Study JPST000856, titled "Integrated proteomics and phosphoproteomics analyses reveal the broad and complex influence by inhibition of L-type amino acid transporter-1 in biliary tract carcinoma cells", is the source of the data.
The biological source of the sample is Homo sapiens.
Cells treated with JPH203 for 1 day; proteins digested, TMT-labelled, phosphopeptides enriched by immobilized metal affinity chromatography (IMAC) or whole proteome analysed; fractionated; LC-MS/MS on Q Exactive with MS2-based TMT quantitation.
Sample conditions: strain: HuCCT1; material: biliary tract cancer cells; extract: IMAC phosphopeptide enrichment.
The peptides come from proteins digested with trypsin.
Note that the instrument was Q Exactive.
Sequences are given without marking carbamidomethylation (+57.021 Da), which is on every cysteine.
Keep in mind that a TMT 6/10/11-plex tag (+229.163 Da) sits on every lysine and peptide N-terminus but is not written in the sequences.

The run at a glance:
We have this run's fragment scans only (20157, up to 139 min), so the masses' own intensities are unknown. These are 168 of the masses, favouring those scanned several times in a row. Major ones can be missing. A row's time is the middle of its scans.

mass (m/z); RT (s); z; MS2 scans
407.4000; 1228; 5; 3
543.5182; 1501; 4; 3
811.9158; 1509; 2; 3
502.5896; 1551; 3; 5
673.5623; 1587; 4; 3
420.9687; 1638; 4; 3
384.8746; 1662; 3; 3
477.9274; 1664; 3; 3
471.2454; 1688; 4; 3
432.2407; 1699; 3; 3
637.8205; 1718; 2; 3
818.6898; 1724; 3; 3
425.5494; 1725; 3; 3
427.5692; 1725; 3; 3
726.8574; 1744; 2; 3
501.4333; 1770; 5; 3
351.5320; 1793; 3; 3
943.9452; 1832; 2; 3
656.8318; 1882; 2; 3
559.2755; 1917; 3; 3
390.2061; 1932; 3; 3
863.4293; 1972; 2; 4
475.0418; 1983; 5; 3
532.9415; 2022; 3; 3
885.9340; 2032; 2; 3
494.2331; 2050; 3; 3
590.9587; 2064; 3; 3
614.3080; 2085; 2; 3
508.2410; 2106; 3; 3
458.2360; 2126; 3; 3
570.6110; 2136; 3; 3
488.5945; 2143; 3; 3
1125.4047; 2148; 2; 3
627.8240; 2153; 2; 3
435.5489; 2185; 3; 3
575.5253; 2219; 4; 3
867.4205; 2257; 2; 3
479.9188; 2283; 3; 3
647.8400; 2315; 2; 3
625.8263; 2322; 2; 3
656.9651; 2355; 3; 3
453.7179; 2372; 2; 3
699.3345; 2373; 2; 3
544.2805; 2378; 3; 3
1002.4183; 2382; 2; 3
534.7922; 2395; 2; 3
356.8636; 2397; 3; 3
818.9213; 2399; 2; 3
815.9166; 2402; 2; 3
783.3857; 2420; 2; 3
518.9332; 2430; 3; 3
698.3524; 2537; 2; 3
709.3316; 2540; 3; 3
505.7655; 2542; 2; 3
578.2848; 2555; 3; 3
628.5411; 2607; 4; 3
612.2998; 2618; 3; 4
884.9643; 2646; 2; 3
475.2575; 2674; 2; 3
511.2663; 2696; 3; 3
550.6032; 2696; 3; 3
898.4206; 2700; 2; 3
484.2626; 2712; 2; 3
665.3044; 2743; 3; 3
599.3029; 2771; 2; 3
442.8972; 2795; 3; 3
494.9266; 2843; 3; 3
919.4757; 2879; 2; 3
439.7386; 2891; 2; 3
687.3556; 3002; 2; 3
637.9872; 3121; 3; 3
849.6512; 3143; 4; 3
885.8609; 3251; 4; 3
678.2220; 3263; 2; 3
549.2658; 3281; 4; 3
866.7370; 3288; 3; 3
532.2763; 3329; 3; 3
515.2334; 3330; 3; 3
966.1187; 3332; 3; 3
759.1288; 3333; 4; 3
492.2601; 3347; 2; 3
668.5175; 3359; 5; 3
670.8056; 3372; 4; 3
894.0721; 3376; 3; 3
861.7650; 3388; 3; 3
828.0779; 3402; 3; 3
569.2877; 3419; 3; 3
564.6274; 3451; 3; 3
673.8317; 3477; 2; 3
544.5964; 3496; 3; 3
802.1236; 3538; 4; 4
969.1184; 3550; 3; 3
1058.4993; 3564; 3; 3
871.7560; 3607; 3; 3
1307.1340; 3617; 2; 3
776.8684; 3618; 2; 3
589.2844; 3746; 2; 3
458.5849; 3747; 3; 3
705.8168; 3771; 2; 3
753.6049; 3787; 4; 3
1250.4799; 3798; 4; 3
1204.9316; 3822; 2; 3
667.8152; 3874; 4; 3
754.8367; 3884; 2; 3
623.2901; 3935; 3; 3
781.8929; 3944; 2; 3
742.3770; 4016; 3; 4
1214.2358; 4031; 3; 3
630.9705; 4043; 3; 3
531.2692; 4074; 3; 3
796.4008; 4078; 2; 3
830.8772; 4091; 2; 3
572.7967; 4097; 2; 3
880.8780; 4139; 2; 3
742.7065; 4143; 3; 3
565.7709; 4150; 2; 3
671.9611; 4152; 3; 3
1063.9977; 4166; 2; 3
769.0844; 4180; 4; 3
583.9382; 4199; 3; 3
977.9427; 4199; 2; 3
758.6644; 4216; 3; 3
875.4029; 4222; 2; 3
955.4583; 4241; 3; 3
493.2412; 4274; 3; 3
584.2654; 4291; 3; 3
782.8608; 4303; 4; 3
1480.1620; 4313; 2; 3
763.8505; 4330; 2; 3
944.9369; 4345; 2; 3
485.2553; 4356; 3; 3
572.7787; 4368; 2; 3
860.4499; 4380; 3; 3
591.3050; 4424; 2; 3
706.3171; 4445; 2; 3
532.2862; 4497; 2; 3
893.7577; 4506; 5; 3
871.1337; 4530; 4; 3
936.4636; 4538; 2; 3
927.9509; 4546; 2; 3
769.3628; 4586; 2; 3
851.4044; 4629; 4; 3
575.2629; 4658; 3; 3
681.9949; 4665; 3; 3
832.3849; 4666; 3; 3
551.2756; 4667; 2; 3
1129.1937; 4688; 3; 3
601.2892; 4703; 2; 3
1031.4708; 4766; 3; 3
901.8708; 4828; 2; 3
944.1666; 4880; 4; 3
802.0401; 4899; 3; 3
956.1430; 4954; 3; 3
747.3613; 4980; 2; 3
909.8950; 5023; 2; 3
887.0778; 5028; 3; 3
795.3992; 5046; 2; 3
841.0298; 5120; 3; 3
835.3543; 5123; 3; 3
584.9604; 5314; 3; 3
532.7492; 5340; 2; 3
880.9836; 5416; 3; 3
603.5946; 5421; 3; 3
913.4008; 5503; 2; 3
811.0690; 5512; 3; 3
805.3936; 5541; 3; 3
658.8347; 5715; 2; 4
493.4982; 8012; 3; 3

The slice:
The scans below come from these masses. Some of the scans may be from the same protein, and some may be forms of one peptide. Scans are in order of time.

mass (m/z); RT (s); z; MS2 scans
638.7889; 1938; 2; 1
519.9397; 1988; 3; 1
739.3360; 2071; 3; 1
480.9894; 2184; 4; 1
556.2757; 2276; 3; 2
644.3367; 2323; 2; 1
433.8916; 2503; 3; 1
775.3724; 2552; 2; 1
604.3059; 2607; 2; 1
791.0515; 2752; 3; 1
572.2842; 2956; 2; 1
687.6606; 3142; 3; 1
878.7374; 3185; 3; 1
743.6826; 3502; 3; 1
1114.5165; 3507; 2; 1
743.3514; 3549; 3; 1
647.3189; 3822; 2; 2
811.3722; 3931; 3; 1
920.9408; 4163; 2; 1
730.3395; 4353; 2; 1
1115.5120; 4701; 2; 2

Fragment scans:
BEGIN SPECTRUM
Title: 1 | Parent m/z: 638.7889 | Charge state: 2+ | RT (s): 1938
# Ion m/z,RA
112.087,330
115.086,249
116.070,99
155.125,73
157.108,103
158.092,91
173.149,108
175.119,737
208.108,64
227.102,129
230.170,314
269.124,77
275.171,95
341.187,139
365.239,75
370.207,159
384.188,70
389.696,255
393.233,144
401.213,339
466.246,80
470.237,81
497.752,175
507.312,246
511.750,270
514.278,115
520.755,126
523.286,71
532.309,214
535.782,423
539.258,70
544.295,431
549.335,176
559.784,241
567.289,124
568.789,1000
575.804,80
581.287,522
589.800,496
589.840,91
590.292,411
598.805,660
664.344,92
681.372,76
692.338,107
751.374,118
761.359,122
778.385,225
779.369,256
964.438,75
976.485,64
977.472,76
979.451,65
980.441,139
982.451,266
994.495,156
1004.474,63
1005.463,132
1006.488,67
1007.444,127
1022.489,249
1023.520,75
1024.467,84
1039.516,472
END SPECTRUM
First choice: YRCS(+79.97)PER
Estimated confidence: 0.99
Annotated peaks:
112.09 imm. R-NH3
157.11 y1-H2O
158.09 y1-NH3
175.12 y1
230.17 whole tag
365.24 a1
384.19 y3-NH3
389.70 b4-H3PO4²⁺
393.23 b1
401.21 y3
470.24 y4-H3PO4
532.31 b2-NH3
549.34 b2
589.80 prec-H3PO4²⁺
681.37 a3
692.34 b3-NH3
778.39 b4-H3PO4
1004.47 b6-H3PO4

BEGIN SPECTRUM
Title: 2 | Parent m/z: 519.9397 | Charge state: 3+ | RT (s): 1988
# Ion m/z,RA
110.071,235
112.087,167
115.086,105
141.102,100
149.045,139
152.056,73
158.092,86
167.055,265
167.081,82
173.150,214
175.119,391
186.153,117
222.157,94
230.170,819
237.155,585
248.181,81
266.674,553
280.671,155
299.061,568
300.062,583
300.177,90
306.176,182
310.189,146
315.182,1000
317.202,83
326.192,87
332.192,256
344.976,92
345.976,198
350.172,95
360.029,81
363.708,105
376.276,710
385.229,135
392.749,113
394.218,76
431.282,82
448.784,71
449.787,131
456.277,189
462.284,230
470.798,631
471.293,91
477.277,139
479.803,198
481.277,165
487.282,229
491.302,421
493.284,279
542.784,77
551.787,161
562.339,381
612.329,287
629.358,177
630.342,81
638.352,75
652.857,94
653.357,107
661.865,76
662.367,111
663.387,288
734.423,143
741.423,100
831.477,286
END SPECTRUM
First choice: SRSS(+79.97)PATADK
Estimated confidence: 0.95
Annotated peaks:
112.09 imm. R-NH3
230.17 whole tag
237.16 b2²⁺
280.67 b3²⁺
315.18 b4-H3PO4²⁺
317.20 b1
363.71 b5-H3PO4²⁺
376.28 y1
456.28 b2-NH3
487.28 prec-H3PO4³⁺
491.30 y2
542.78 b9-H3PO4²⁺
562.34 y3
629.36 b4-H3PO4
663.39 y4
734.42 y5
831.48 y6

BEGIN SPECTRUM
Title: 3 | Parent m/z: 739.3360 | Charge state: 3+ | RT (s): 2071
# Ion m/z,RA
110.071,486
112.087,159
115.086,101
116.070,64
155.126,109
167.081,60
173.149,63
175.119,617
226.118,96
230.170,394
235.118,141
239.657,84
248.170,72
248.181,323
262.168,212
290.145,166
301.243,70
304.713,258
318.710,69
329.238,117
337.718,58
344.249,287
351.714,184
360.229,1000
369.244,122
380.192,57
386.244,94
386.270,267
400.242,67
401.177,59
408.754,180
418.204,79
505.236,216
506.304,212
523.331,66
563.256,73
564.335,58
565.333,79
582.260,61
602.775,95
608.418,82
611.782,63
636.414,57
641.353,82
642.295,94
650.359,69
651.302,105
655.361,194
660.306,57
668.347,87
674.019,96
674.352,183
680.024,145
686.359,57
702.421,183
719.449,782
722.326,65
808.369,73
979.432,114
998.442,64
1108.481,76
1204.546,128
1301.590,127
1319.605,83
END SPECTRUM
First choice: RHLT(+79.97)PPQGNS(+79.97)PHSNER
Estimated confidence: 0.99
Annotated peaks:
110.07 imm. H
112.09 imm. R-NH3
175.12 y1
226.12 int(PQ)
230.17 whole tag
235.12 int(PH)
262.17 b2²⁺
318.71 b3²⁺
360.23 b4-H3PO4²⁺
380.19 int(PPQG)
386.27 b1
401.18 y3-NH3
408.75 b5-H3PO4²⁺
418.20 y3
505.24 y4
506.30 b2-NH3
523.33 b2
602.78 y11-H3PO4²⁺
608.42 a3
636.41 b3
642.30 y5
651.30 y12-H3PO4²⁺
719.45 b4-H3PO4
722.33 y6-NH3
808.37 y7-H3PO4
979.43 y9-H3PO4
1204.55 y11-H3PO4
1301.59 y12-H3PO4

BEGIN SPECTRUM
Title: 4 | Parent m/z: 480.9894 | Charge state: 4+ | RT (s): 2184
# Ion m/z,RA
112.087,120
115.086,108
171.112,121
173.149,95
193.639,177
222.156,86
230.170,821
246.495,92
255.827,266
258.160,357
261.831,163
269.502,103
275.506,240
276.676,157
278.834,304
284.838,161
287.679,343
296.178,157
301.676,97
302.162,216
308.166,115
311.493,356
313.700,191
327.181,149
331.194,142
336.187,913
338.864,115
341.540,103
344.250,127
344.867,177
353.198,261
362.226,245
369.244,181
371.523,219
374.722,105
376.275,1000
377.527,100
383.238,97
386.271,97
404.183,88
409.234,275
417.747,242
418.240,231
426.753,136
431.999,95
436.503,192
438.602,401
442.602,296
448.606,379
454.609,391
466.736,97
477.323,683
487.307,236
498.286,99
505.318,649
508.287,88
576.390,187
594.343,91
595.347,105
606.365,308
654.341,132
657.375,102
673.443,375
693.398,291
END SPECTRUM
First choice: RPS(+79.97)GRS(+79.97)PTSTEK
Estimated confidence: 0.80
Lower-ranked matches: RPS(+79.97)GRSPT(+79.97)STEK, 0.10
Same sequence; the site is what is uncertain.
Annotated peaks for the first candidate:
112.09 imm. R-NH3
193.64 b1²⁺
230.17 whole tag
276.68 b3-H3PO4²⁺
376.28 y1
383.24 b5-H3PO4²⁺
386.27 b1
466.74 b6-H3PO4²⁺
487.31 y2-H2O
505.32 y2
606.37 y3
693.40 y4

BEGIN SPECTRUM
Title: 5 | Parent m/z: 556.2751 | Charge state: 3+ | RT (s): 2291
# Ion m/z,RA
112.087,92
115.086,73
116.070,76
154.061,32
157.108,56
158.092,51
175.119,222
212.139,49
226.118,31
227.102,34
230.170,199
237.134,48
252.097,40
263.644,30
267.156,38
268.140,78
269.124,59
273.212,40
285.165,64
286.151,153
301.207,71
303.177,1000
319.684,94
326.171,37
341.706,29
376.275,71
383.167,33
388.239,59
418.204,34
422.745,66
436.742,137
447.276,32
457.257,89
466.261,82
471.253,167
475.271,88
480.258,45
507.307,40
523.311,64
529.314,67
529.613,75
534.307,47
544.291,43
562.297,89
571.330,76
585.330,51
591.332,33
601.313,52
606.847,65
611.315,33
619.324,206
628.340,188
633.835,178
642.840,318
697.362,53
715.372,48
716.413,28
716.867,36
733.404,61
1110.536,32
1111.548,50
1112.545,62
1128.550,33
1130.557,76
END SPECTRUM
First choice: ASSSGPRS(+79.97)PLDQR
Estimated confidence: 0.99
Annotated peaks:
112.09 imm. R-NH3
157.11 y1-H2O
158.09 y1-NH3
175.12 y1
230.17 whole tag
273.21 a1
285.17 y2-H2O
286.15 y2-NH3
301.21 b1
303.18 y2
326.17 int(PLD)
388.24 b2
418.20 y3
436.74 b7²⁺
447.28 a3
457.26 b3-H2O
471.25 b8-H3PO4²⁺
475.27 b3
534.31 a4
544.29 b4-H2O
562.30 b4
591.33 a5
601.31 b5-H2O
611.32 y5-NH3
619.32 b5
628.34 y5
633.84 b11-H3PO4²⁺
697.36 y6-H3PO4

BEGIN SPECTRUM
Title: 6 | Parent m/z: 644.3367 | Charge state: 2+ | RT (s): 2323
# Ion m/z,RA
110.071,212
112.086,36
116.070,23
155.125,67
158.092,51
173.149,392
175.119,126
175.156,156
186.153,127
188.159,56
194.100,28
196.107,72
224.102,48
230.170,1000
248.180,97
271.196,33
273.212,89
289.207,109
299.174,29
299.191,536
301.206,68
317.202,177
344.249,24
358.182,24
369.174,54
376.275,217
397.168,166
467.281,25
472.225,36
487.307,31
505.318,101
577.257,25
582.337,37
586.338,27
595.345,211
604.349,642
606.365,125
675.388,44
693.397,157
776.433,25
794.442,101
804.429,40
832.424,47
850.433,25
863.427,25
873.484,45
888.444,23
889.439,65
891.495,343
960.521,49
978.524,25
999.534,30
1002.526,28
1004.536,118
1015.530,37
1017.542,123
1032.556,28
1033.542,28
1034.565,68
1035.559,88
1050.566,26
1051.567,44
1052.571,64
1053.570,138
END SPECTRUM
First choice: S(+79.97)PTSTEK
Estimated confidence: 0.99
Annotated peaks:
230.17 whole tag
369.17 a1
376.28 y1
397.17 b1
487.31 y2-H2O
505.32 y2
577.26 b3-H2O
595.35 prec-H3PO4²⁺
606.37 y3
675.39 y4-H2O
693.40 y4
776.43 y5-H2O
794.44 y5
873.48 y6-H2O
891.50 y6

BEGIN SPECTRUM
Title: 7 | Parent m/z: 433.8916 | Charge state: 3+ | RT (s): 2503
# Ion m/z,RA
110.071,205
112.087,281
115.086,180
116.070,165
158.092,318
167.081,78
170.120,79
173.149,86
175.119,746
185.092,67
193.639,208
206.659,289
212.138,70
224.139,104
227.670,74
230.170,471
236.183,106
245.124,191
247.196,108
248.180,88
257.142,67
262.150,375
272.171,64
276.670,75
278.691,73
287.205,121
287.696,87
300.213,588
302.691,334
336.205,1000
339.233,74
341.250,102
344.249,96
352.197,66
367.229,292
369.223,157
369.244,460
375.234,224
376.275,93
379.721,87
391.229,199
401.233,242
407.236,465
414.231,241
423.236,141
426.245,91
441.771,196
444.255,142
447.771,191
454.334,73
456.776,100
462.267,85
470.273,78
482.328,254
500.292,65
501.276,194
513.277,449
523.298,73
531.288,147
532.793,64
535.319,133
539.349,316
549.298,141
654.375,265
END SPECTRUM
First choice: RLGDSS(+79.97)LSR
Estimated confidence: 0.85
Lower-ranked matches: RLGDS(+79.97)SLSR, 0.15
Same sequence; the site is what is uncertain.
Annotated peaks for the first candidate:
112.09 imm. R-NH3
158.09 y1-NH3
175.12 y1
193.64 b1²⁺
230.17 whole tag
245.12 y2-NH3
262.15 y2
278.69 b3²⁺
336.21 b4²⁺
375.23 y3
379.72 b5²⁺
401.23 prec-H3PO4³⁺
414.23 b6-H3PO4²⁺
444.26 y4-H3PO4
482.33 b2-NH3
531.29 y5-H3PO4
539.35 b3-NH3
654.38 b4-NH3

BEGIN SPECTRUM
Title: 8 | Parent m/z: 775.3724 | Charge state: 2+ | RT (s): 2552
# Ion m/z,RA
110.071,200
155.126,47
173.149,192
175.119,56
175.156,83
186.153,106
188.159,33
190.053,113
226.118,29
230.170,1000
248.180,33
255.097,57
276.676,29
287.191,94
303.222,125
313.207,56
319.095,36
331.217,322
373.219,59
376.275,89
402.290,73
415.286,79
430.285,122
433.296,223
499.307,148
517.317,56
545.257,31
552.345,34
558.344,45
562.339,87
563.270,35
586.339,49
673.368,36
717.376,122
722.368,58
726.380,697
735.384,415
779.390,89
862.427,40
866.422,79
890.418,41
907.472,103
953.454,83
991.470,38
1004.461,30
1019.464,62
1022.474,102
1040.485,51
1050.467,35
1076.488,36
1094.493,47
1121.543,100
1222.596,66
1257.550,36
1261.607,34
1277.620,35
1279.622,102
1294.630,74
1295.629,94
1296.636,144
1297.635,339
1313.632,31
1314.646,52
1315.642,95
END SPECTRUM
First choice: TVS(+79.97)SSGCEGK
Estimated confidence: 0.80
Lower-ranked matches: TVSS(+79.97)SGCEGK, 0.15
Same sequence; the site is what is uncertain.
Annotated peaks for the first candidate:
230.17 whole tag
303.22 a1
331.22 b1
376.28 y1
402.29 a2
415.29 y2-H2O
430.29 b2
433.30 y2
499.31 b3-H3PO4
562.34 y3
586.34 b4-H3PO4
673.37 b5-H3PO4
722.37 y4
726.38 prec-H3PO4²⁺
779.39 y5
866.42 y6
890.42 b7-H3PO4
953.45 y7
1019.46 b8-H3PO4
1022.47 y8-H3PO4
1076.49 b9-H3PO4
1121.54 y9-H3PO4

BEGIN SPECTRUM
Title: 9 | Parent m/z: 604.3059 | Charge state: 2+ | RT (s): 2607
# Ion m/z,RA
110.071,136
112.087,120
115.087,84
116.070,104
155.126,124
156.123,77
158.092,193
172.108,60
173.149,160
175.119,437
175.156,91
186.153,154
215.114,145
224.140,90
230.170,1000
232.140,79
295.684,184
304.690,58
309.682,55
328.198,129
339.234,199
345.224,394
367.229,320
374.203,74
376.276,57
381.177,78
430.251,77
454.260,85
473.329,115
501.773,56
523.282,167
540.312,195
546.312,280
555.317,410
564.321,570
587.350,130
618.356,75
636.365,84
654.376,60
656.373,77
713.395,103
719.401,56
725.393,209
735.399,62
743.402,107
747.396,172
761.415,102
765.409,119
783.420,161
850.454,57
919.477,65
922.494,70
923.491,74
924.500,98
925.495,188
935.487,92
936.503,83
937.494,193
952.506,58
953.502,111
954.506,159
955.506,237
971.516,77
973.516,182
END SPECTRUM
First choice: HSS(+79.97)LELGR
Estimated confidence: 0.99
Annotated peaks:
110.07 imm. H
112.09 imm. R-NH3
158.09 y1-NH3
175.12 y1
215.11 y2-NH3
230.17 whole tag
232.14 y2
328.20 y3-NH3
339.23 a1
345.22 y3
367.23 b1
454.26 b2
523.28 b3-H3PO4
555.32 prec-H3PO4²⁺
587.35 y5
636.37 b4-H3PO4
656.37 y6-H3PO4
743.40 y7-H3PO4
765.41 b5-H3PO4

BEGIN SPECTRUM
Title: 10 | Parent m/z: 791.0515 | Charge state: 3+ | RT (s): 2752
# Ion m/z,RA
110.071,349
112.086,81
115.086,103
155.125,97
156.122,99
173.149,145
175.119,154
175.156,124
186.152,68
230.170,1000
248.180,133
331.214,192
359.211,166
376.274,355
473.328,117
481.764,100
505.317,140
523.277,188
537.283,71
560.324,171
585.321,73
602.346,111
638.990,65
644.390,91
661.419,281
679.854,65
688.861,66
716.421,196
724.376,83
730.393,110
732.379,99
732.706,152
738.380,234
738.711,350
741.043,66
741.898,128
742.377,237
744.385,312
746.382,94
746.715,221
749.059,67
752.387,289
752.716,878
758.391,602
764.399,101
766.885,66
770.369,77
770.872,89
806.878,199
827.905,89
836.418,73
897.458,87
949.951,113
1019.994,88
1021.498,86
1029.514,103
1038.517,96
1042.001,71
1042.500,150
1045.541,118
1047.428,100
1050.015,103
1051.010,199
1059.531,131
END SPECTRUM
First choice: ESRPS(+79.97)EEREWDREK
Estimated confidence: 0.99
Annotated peaks:
112.09 imm. R-NH3
230.17 whole tag
331.21 y3²⁺
359.21 b1
376.27 y1
481.76 y5²⁺
505.32 y2
537.28 y6-H2O²⁺
585.32 b3-NH3
602.35 b3
644.39 y3-NH3
661.42 y3
679.85 y8-H2O²⁺
688.86 y8²⁺
744.39 y9-H2O²⁺
758.39 prec-H3PO4³⁺
806.88 b11-H3PO4²⁺
836.42 y11-H3PO4²⁺
897.46 b6-H3PO4

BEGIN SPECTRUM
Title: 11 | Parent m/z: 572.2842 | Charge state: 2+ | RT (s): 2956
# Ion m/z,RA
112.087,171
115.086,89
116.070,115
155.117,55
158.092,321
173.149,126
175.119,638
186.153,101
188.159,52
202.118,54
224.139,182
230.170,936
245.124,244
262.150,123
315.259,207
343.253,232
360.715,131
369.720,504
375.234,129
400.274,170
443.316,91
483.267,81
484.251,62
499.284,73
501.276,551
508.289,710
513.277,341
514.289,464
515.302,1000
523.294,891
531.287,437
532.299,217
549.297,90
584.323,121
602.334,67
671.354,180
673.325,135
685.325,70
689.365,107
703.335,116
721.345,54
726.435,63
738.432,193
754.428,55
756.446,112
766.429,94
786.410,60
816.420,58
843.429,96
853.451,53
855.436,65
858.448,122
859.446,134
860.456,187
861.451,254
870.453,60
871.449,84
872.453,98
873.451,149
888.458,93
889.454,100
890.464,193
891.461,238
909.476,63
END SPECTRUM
Relative to scan 7, this peptide measures about 156.10 Da lighter. Shared peaks include that scan's y1, y2 and y3.
First choice: LGDSS(+79.97)LSR
Estimated confidence: 0.90
Lower-ranked matches: LGDS(+79.97)SLSR, 0.05
Same sequence; the site is what is uncertain.
Annotated peaks for the first candidate:
112.09 imm. R-NH3
158.09 y1-NH3
175.12 y1
230.17 whole tag
245.12 y2-NH3
262.15 y2
315.26 a1
343.25 b1
375.23 y3
400.27 b2
515.30 b3
523.29 prec-H3PO4²⁺
531.29 y5-H3PO4
584.32 b4-H2O
602.33 b4
671.35 b5-H3PO4
703.34 y7-H3PO4

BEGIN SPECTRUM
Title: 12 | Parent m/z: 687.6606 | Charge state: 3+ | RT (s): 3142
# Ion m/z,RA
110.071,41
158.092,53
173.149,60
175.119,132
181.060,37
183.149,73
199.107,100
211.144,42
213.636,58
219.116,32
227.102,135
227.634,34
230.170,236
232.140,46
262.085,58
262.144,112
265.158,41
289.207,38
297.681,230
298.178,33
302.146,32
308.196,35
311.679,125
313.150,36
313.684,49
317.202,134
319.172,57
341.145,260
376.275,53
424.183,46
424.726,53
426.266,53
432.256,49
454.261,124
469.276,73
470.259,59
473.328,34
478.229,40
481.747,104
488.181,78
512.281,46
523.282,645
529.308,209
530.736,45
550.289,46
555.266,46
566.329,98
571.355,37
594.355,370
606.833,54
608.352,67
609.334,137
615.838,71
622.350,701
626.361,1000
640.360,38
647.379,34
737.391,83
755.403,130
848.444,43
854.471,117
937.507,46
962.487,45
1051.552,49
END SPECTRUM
First choice: SHS(+79.97)VPENM(+15.99)VEPPLSGR
Estimated confidence: 0.99
Annotated peaks:
110.07 imm. H
158.09 y1-NH3
175.12 y1
183.15 int(PL-CO)
199.11 int(PE-CO)
211.14 int(PL)
227.10 int(PE)
227.63 b2²⁺
230.17 whole tag
232.14 y2
262.09 int(NM(+15.99))
262.14 b3-H3PO4²⁺
265.16 y5²⁺
289.21 a1
298.18 int(PLS)
302.15 y3-NH3
308.20 int(PPL)
311.68 b4-H3PO4²⁺
313.68 y6²⁺
317.20 b1
319.17 y3
341.15 int(PEN)
424.73 b6-H3PO4²⁺
426.27 a2
432.26 y4
454.26 b2
481.75 b7-H3PO4²⁺
488.18 int(PENM(+15.99))
512.28 y5-NH3
523.28 b3-H3PO4
529.31 y5
530.74 b7²⁺
555.27 b8-H3PO4²⁺
608.35 y6-H2O
609.33 y6-NH3
622.35 b4-H3PO4
626.36 y6
737.39 y7-H2O
755.40 y7
848.44 b6-H3PO4
854.47 y8
937.51 y9-CH4SO
962.49 b7-H3PO4
1051.55 y10-CH4SO

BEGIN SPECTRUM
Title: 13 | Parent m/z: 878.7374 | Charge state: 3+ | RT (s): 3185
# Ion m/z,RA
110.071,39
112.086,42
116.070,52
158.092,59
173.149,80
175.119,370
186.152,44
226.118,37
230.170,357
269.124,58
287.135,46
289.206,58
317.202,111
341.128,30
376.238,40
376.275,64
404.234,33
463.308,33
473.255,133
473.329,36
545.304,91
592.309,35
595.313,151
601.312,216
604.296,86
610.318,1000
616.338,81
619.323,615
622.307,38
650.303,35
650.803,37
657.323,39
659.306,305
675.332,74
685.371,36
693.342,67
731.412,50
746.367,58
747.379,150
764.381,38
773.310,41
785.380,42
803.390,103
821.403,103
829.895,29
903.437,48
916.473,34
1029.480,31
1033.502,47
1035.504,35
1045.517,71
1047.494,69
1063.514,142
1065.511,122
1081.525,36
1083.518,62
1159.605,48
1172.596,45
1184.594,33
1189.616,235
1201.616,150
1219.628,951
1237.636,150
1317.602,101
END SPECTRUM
First choice: unidentified

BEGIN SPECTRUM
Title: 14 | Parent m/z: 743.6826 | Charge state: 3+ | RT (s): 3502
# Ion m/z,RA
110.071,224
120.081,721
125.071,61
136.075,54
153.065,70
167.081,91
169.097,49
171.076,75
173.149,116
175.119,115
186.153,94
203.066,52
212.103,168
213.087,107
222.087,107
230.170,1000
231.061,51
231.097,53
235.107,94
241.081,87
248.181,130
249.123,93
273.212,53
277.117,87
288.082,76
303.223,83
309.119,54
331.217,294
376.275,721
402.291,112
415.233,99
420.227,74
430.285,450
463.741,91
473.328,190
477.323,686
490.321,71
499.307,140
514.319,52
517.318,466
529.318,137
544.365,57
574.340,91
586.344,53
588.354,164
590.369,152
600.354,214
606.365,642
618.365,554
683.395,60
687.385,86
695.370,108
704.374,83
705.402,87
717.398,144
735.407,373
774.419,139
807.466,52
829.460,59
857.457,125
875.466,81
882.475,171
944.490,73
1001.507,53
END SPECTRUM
First choice: TVSTSS(+79.97)TSGNDFEETK with an M+1 precursor
Estimated confidence: 0.60
Lower-ranked matches: TVSTSST(+79.97)SGNDFEETK with an M+1 precursor, 0.15; TVSTSSTS(+79.97)GNDFEETK with an M+1 precursor, 0.10; TVSTSS(+79.97)TSGN(+0.98)DFEETK, 0.05
Annotated peaks for the first candidate:
120.08 imm. F
213.09 int(ET-H2O)
230.17 whole tag
231.10 int(ET)
249.12 int(FE-CO)
277.12 int(FE)
303.22 a1
331.22 b1
376.28 y1
402.29 a2
430.29 b2
477.32 y2
499.31 b3-H2O
517.32 b3
588.35 y3-H2O
590.37 a4
600.35 b4-H2O
606.37 y3
618.37 b4
687.39 b5-H2O
705.40 b5
717.40 y4-H2O
735.41 y4
774.42 b6-H3PO4
875.47 b7-H3PO4
882.48 y5

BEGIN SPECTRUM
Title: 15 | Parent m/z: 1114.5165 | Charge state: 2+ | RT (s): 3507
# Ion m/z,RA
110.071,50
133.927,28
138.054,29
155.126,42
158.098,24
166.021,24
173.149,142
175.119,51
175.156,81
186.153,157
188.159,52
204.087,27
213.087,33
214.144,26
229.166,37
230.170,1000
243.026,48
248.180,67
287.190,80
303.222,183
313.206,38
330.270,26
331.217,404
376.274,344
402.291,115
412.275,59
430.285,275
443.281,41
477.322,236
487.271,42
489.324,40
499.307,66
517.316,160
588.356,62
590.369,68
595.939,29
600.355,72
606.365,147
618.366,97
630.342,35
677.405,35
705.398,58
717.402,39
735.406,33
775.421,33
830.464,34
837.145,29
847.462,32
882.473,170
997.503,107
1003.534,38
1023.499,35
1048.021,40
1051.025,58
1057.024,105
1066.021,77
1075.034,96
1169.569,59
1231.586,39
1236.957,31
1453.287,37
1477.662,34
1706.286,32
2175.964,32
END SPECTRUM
First choice: TVSTSS(+79.97)TSGNDFEETK
Estimated confidence: 0.45
Lower-ranked matches: TVSTSST(+79.97)SGNDFEETK, 0.20; TVSTSSTS(+79.97)GNDFEETK, 0.20
Same sequence; the site is what is uncertain.
Annotated peaks for the first candidate:
230.17 whole tag
303.22 a1
331.22 b1
376.27 y1
402.29 a2
412.28 b2-H2O
430.29 b2
477.32 y2
489.32 a3
499.31 b3-H2O
517.32 b3
588.36 y3-H2O
590.37 a4
600.36 b4-H2O
606.37 y3
618.37 b4
677.41 a5
705.40 b5
717.40 y4-H2O
735.41 y4
882.47 y5
997.50 y6

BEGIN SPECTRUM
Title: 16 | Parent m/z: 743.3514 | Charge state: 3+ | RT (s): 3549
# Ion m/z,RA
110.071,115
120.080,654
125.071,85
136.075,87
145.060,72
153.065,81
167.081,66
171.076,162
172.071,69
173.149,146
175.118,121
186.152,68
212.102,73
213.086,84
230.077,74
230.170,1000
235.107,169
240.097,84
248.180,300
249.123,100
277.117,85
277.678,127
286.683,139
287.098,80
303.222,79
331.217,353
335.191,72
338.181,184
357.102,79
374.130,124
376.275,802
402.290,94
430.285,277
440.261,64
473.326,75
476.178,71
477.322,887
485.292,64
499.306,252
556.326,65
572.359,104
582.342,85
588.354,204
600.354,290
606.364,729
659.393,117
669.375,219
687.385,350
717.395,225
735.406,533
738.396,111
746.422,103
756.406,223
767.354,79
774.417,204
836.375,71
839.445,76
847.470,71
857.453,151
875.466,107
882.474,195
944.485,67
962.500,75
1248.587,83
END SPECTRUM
First choice: TVS(+79.97)TSSTSGNDFEETK
Estimated confidence: 0.80
Lower-ranked matches: TVST(+79.97)SSTSGNDFEETK, 0.10; TVSTS(+79.97)STSGNDFEETK, 0.05
Same sequence; the site is what is uncertain.
Annotated peaks for the first candidate:
120.08 imm. F
145.06 int(SG)
172.07 int(GN)
230.08 int(ND)
230.17 whole tag
249.12 int(FE-CO)
277.12 int(FE)
287.10 int(GND)
303.22 a1
331.22 b1
374.13 int(SGND)
376.28 y1
402.29 a2
430.29 b2
477.32 y2
499.31 b3-H3PO4
588.35 y3-H2O
600.35 b4-H3PO4
606.36 y3
687.39 b5-H3PO4
717.40 y4-H2O
735.41 y4
767.35 b5-H2O
774.42 b6-H3PO4
875.47 b7-H3PO4
882.47 y5
962.50 b8-H3PO4
1248.59 b11-H3PO4

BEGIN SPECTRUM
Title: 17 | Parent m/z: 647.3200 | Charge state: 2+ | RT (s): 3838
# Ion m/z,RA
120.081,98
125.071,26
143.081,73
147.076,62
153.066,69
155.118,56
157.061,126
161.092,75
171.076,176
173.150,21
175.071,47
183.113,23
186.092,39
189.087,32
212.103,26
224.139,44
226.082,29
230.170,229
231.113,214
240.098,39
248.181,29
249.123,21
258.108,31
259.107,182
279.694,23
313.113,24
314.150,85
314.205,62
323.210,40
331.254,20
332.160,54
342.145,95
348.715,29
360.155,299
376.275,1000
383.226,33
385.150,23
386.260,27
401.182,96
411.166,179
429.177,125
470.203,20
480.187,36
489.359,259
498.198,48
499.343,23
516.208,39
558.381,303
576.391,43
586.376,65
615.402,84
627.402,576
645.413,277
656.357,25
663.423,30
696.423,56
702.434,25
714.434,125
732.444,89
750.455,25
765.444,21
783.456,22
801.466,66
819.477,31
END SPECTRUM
First choice: unassigned

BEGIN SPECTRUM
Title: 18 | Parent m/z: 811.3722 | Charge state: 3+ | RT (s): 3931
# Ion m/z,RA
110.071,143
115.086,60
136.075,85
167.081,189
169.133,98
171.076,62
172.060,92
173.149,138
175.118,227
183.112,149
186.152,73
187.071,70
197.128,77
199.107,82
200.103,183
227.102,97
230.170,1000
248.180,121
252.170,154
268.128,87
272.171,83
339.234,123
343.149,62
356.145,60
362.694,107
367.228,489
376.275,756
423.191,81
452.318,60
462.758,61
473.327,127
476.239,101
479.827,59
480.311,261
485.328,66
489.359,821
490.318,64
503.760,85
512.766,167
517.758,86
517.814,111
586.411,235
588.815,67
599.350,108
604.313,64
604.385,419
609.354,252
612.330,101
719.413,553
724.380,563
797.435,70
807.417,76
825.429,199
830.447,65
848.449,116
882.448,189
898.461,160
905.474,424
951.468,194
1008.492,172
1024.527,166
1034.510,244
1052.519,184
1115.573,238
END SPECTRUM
First choice: HIEDTGS(+79.97)T(+79.97)PSIGEN(+0.98)DLK
Estimated confidence: 0.90
Annotated peaks:
110.07 imm. H
187.07 int(GE)
230.17 whole tag
339.23 a1
362.69 b4²⁺
367.23 b1
376.28 y1
452.32 a2
476.24 b7-H3PO4²⁺
480.31 b2
489.36 y2
604.39 y3
609.35 b3
719.41 y4
724.38 b4
797.44 a5
807.42 b5-H2O
825.43 b5
830.45 y5-H2O
848.45 y5
882.45 b6
905.47 y6
951.47 b7-H3PO4

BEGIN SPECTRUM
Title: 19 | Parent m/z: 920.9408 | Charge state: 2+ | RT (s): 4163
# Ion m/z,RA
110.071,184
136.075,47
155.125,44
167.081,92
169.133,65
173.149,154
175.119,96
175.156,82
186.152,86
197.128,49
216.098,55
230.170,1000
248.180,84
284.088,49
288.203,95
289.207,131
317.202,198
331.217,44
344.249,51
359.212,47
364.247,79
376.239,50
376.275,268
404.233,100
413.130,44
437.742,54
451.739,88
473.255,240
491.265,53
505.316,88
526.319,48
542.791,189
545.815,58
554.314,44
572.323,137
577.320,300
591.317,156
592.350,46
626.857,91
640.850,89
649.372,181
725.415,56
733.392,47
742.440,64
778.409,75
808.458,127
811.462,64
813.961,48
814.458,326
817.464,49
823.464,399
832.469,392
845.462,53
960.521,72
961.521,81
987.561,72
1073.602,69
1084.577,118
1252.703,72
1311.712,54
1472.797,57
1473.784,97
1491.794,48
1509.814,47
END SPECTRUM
First choice: SSS(+79.97)VLS(+79.97)LEGSEK
Estimated confidence: 0.95
Annotated peaks:
230.17 whole tag
289.21 a1
317.20 b1
376.24 a2
376.28 y1
404.23 b2
437.74 y6-NH3²⁺
473.26 b3-H3PO4
505.32 y2
572.32 b4-H3PO4
592.35 y3
649.37 y4
778.41 y5
960.52 y7-H3PO4
961.52 y7-H3PO4+i
1073.60 y8-H3PO4

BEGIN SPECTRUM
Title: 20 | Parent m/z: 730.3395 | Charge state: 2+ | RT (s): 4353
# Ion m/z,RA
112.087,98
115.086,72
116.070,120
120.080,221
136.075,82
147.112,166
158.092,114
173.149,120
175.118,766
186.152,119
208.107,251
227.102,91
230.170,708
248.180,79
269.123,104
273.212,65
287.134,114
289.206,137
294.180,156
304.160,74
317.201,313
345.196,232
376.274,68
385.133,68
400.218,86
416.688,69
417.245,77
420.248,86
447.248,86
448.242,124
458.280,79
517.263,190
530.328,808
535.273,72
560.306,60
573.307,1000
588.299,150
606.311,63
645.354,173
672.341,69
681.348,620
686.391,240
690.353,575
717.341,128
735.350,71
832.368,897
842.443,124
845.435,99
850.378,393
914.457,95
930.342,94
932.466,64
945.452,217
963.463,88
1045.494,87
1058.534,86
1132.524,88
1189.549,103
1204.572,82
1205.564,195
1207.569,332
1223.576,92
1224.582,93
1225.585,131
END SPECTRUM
First choice: SMS(+79.97)AEDLLER
Estimated confidence: 0.99
Annotated peaks:
112.09 imm. R-NH3
158.09 y1-NH3
175.12 y1
230.17 whole tag
287.13 y2-NH3
289.21 a1
304.16 y2
317.20 b1
400.22 y3-NH3
417.25 y3
420.25 a2
448.24 b2
517.26 b3-H3PO4
530.33 y4
588.30 b4-H3PO4
645.35 y5
681.35 prec-H3PO4²⁺
717.34 b5-H3PO4
832.37 b6-H3PO4
845.44 y7
914.46 y8-H3PO4
930.34 b6
945.45 b7-H3PO4
1045.49 y9-H3PO4
1058.53 b8-H3PO4

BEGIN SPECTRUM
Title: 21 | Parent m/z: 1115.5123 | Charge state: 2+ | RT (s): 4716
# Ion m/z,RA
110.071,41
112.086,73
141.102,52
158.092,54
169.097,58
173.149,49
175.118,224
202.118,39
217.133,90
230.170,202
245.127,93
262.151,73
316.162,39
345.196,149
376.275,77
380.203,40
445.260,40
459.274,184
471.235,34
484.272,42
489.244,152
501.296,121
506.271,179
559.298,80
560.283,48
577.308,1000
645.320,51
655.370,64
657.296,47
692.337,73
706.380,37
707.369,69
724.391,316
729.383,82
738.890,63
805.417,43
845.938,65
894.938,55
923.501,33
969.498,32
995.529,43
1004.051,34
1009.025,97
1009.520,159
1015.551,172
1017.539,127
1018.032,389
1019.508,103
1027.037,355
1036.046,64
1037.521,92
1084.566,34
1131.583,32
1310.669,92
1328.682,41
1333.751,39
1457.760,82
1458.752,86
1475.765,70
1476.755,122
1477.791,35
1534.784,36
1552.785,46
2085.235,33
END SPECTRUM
First choice: DRPGS(+79.97)PES(+79.97)PLLDAPFSR
Estimated confidence: 0.99
Annotated peaks:
112.09 imm. R-NH3
141.10 int(AP-CO)
158.09 y1-NH3
169.10 int(AP)
175.12 y1
217.13 int(PF-CO)
230.17 whole tag
245.13 int(PF)
262.15 y2
316.16 int(APF)
345.20 b1
484.27 b2-NH3
489.24 y4-NH3
501.30 b2
506.27 y4
559.30 y5-H2O
560.28 y5-NH3
577.31 y5
655.37 b4
692.34 y6
724.39 b5-H3PO4
805.42 y7
1015.55 y9
1084.57 y10-H3PO4
1310.67 y12-H3PO4

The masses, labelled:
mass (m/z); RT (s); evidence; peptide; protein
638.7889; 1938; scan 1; YRCS(+79.97)PER; PLEKHG3
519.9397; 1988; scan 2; SRSS(+79.97)PATADK; SHROOM3
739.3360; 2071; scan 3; RHLT(+79.97)PPQGNS(+79.97)PHSNER; SHROOM3
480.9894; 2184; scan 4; RPS(+79.97)GRS(+79.97)PTSTEK (site uncertain); PLEKHG3
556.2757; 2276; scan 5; ASSSGPRS(+79.97)PLDQR; CHD1
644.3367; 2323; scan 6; S(+79.97)PTSTEK; PLEKHG3
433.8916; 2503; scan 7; RLGDSS(+79.97)LSR (site uncertain); EIF3A
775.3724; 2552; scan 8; TVS(+79.97)SSGCEGK (site uncertain); SHROOM3
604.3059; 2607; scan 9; HSS(+79.97)LELGR; SHROOM3
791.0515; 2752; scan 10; ESRPS(+79.97)EEREWDREK; EIF3A
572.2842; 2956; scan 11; LGDSS(+79.97)LSR (site uncertain); EIF3A
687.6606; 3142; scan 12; SHS(+79.97)VPENM(+15.99)VEPPLSGR; PLEKHG3
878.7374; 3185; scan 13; unknown; -
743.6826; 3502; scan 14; TVSTSS(+79.97)TSGNDFEETK with an M+1 precursor (modification uncertain); SHROOM3
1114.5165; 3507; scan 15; TVSTSS(+79.97)TSGNDFEETK (site uncertain); SHROOM3
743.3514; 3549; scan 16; TVS(+79.97)TSSTSGNDFEETK (site uncertain); SHROOM3
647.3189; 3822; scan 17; unknown; -
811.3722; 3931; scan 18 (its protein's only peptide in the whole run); HIEDTGS(+79.97)T(+79.97)PSIGEN(+0.98)DLK; RICTOR (rests on one peptide)
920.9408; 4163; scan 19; SSS(+79.97)VLS(+79.97)LEGSEK; PLEKHG3
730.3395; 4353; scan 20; SMS(+79.97)AEDLLER; SHROOM3
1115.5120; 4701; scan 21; DRPGS(+79.97)PES(+79.97)PLLDAPFSR; SHROOM3

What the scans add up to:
- Scans 1, 4, 6, 12 and 19: 5 peptides of Pleckstrin homology domain-containing family G member 3 (PLEKHG3, A1L390). These scans cover residues 420-426, 483-494, 638-649 and 1079-1094 of its 1219 residues.
- Scans 2, 3, 8, 9, 14, 15, 16, 20 and 21: 7 peptides of Protein Shroom3 (SHROOM3, Q8TF72). These scans cover residues 573-588, 675-682, 814-829, 906-922, 1219-1228, 1240-1249 and 1723-1732 of its 1996 residues.
- Scans 7, 10 and 11: 3 peptides of Eukaryotic translation initiation factor 3 subunit A (EIF3A, Q14152). These scans cover residues 877-885 and 1194-1207 of its 1382 residues.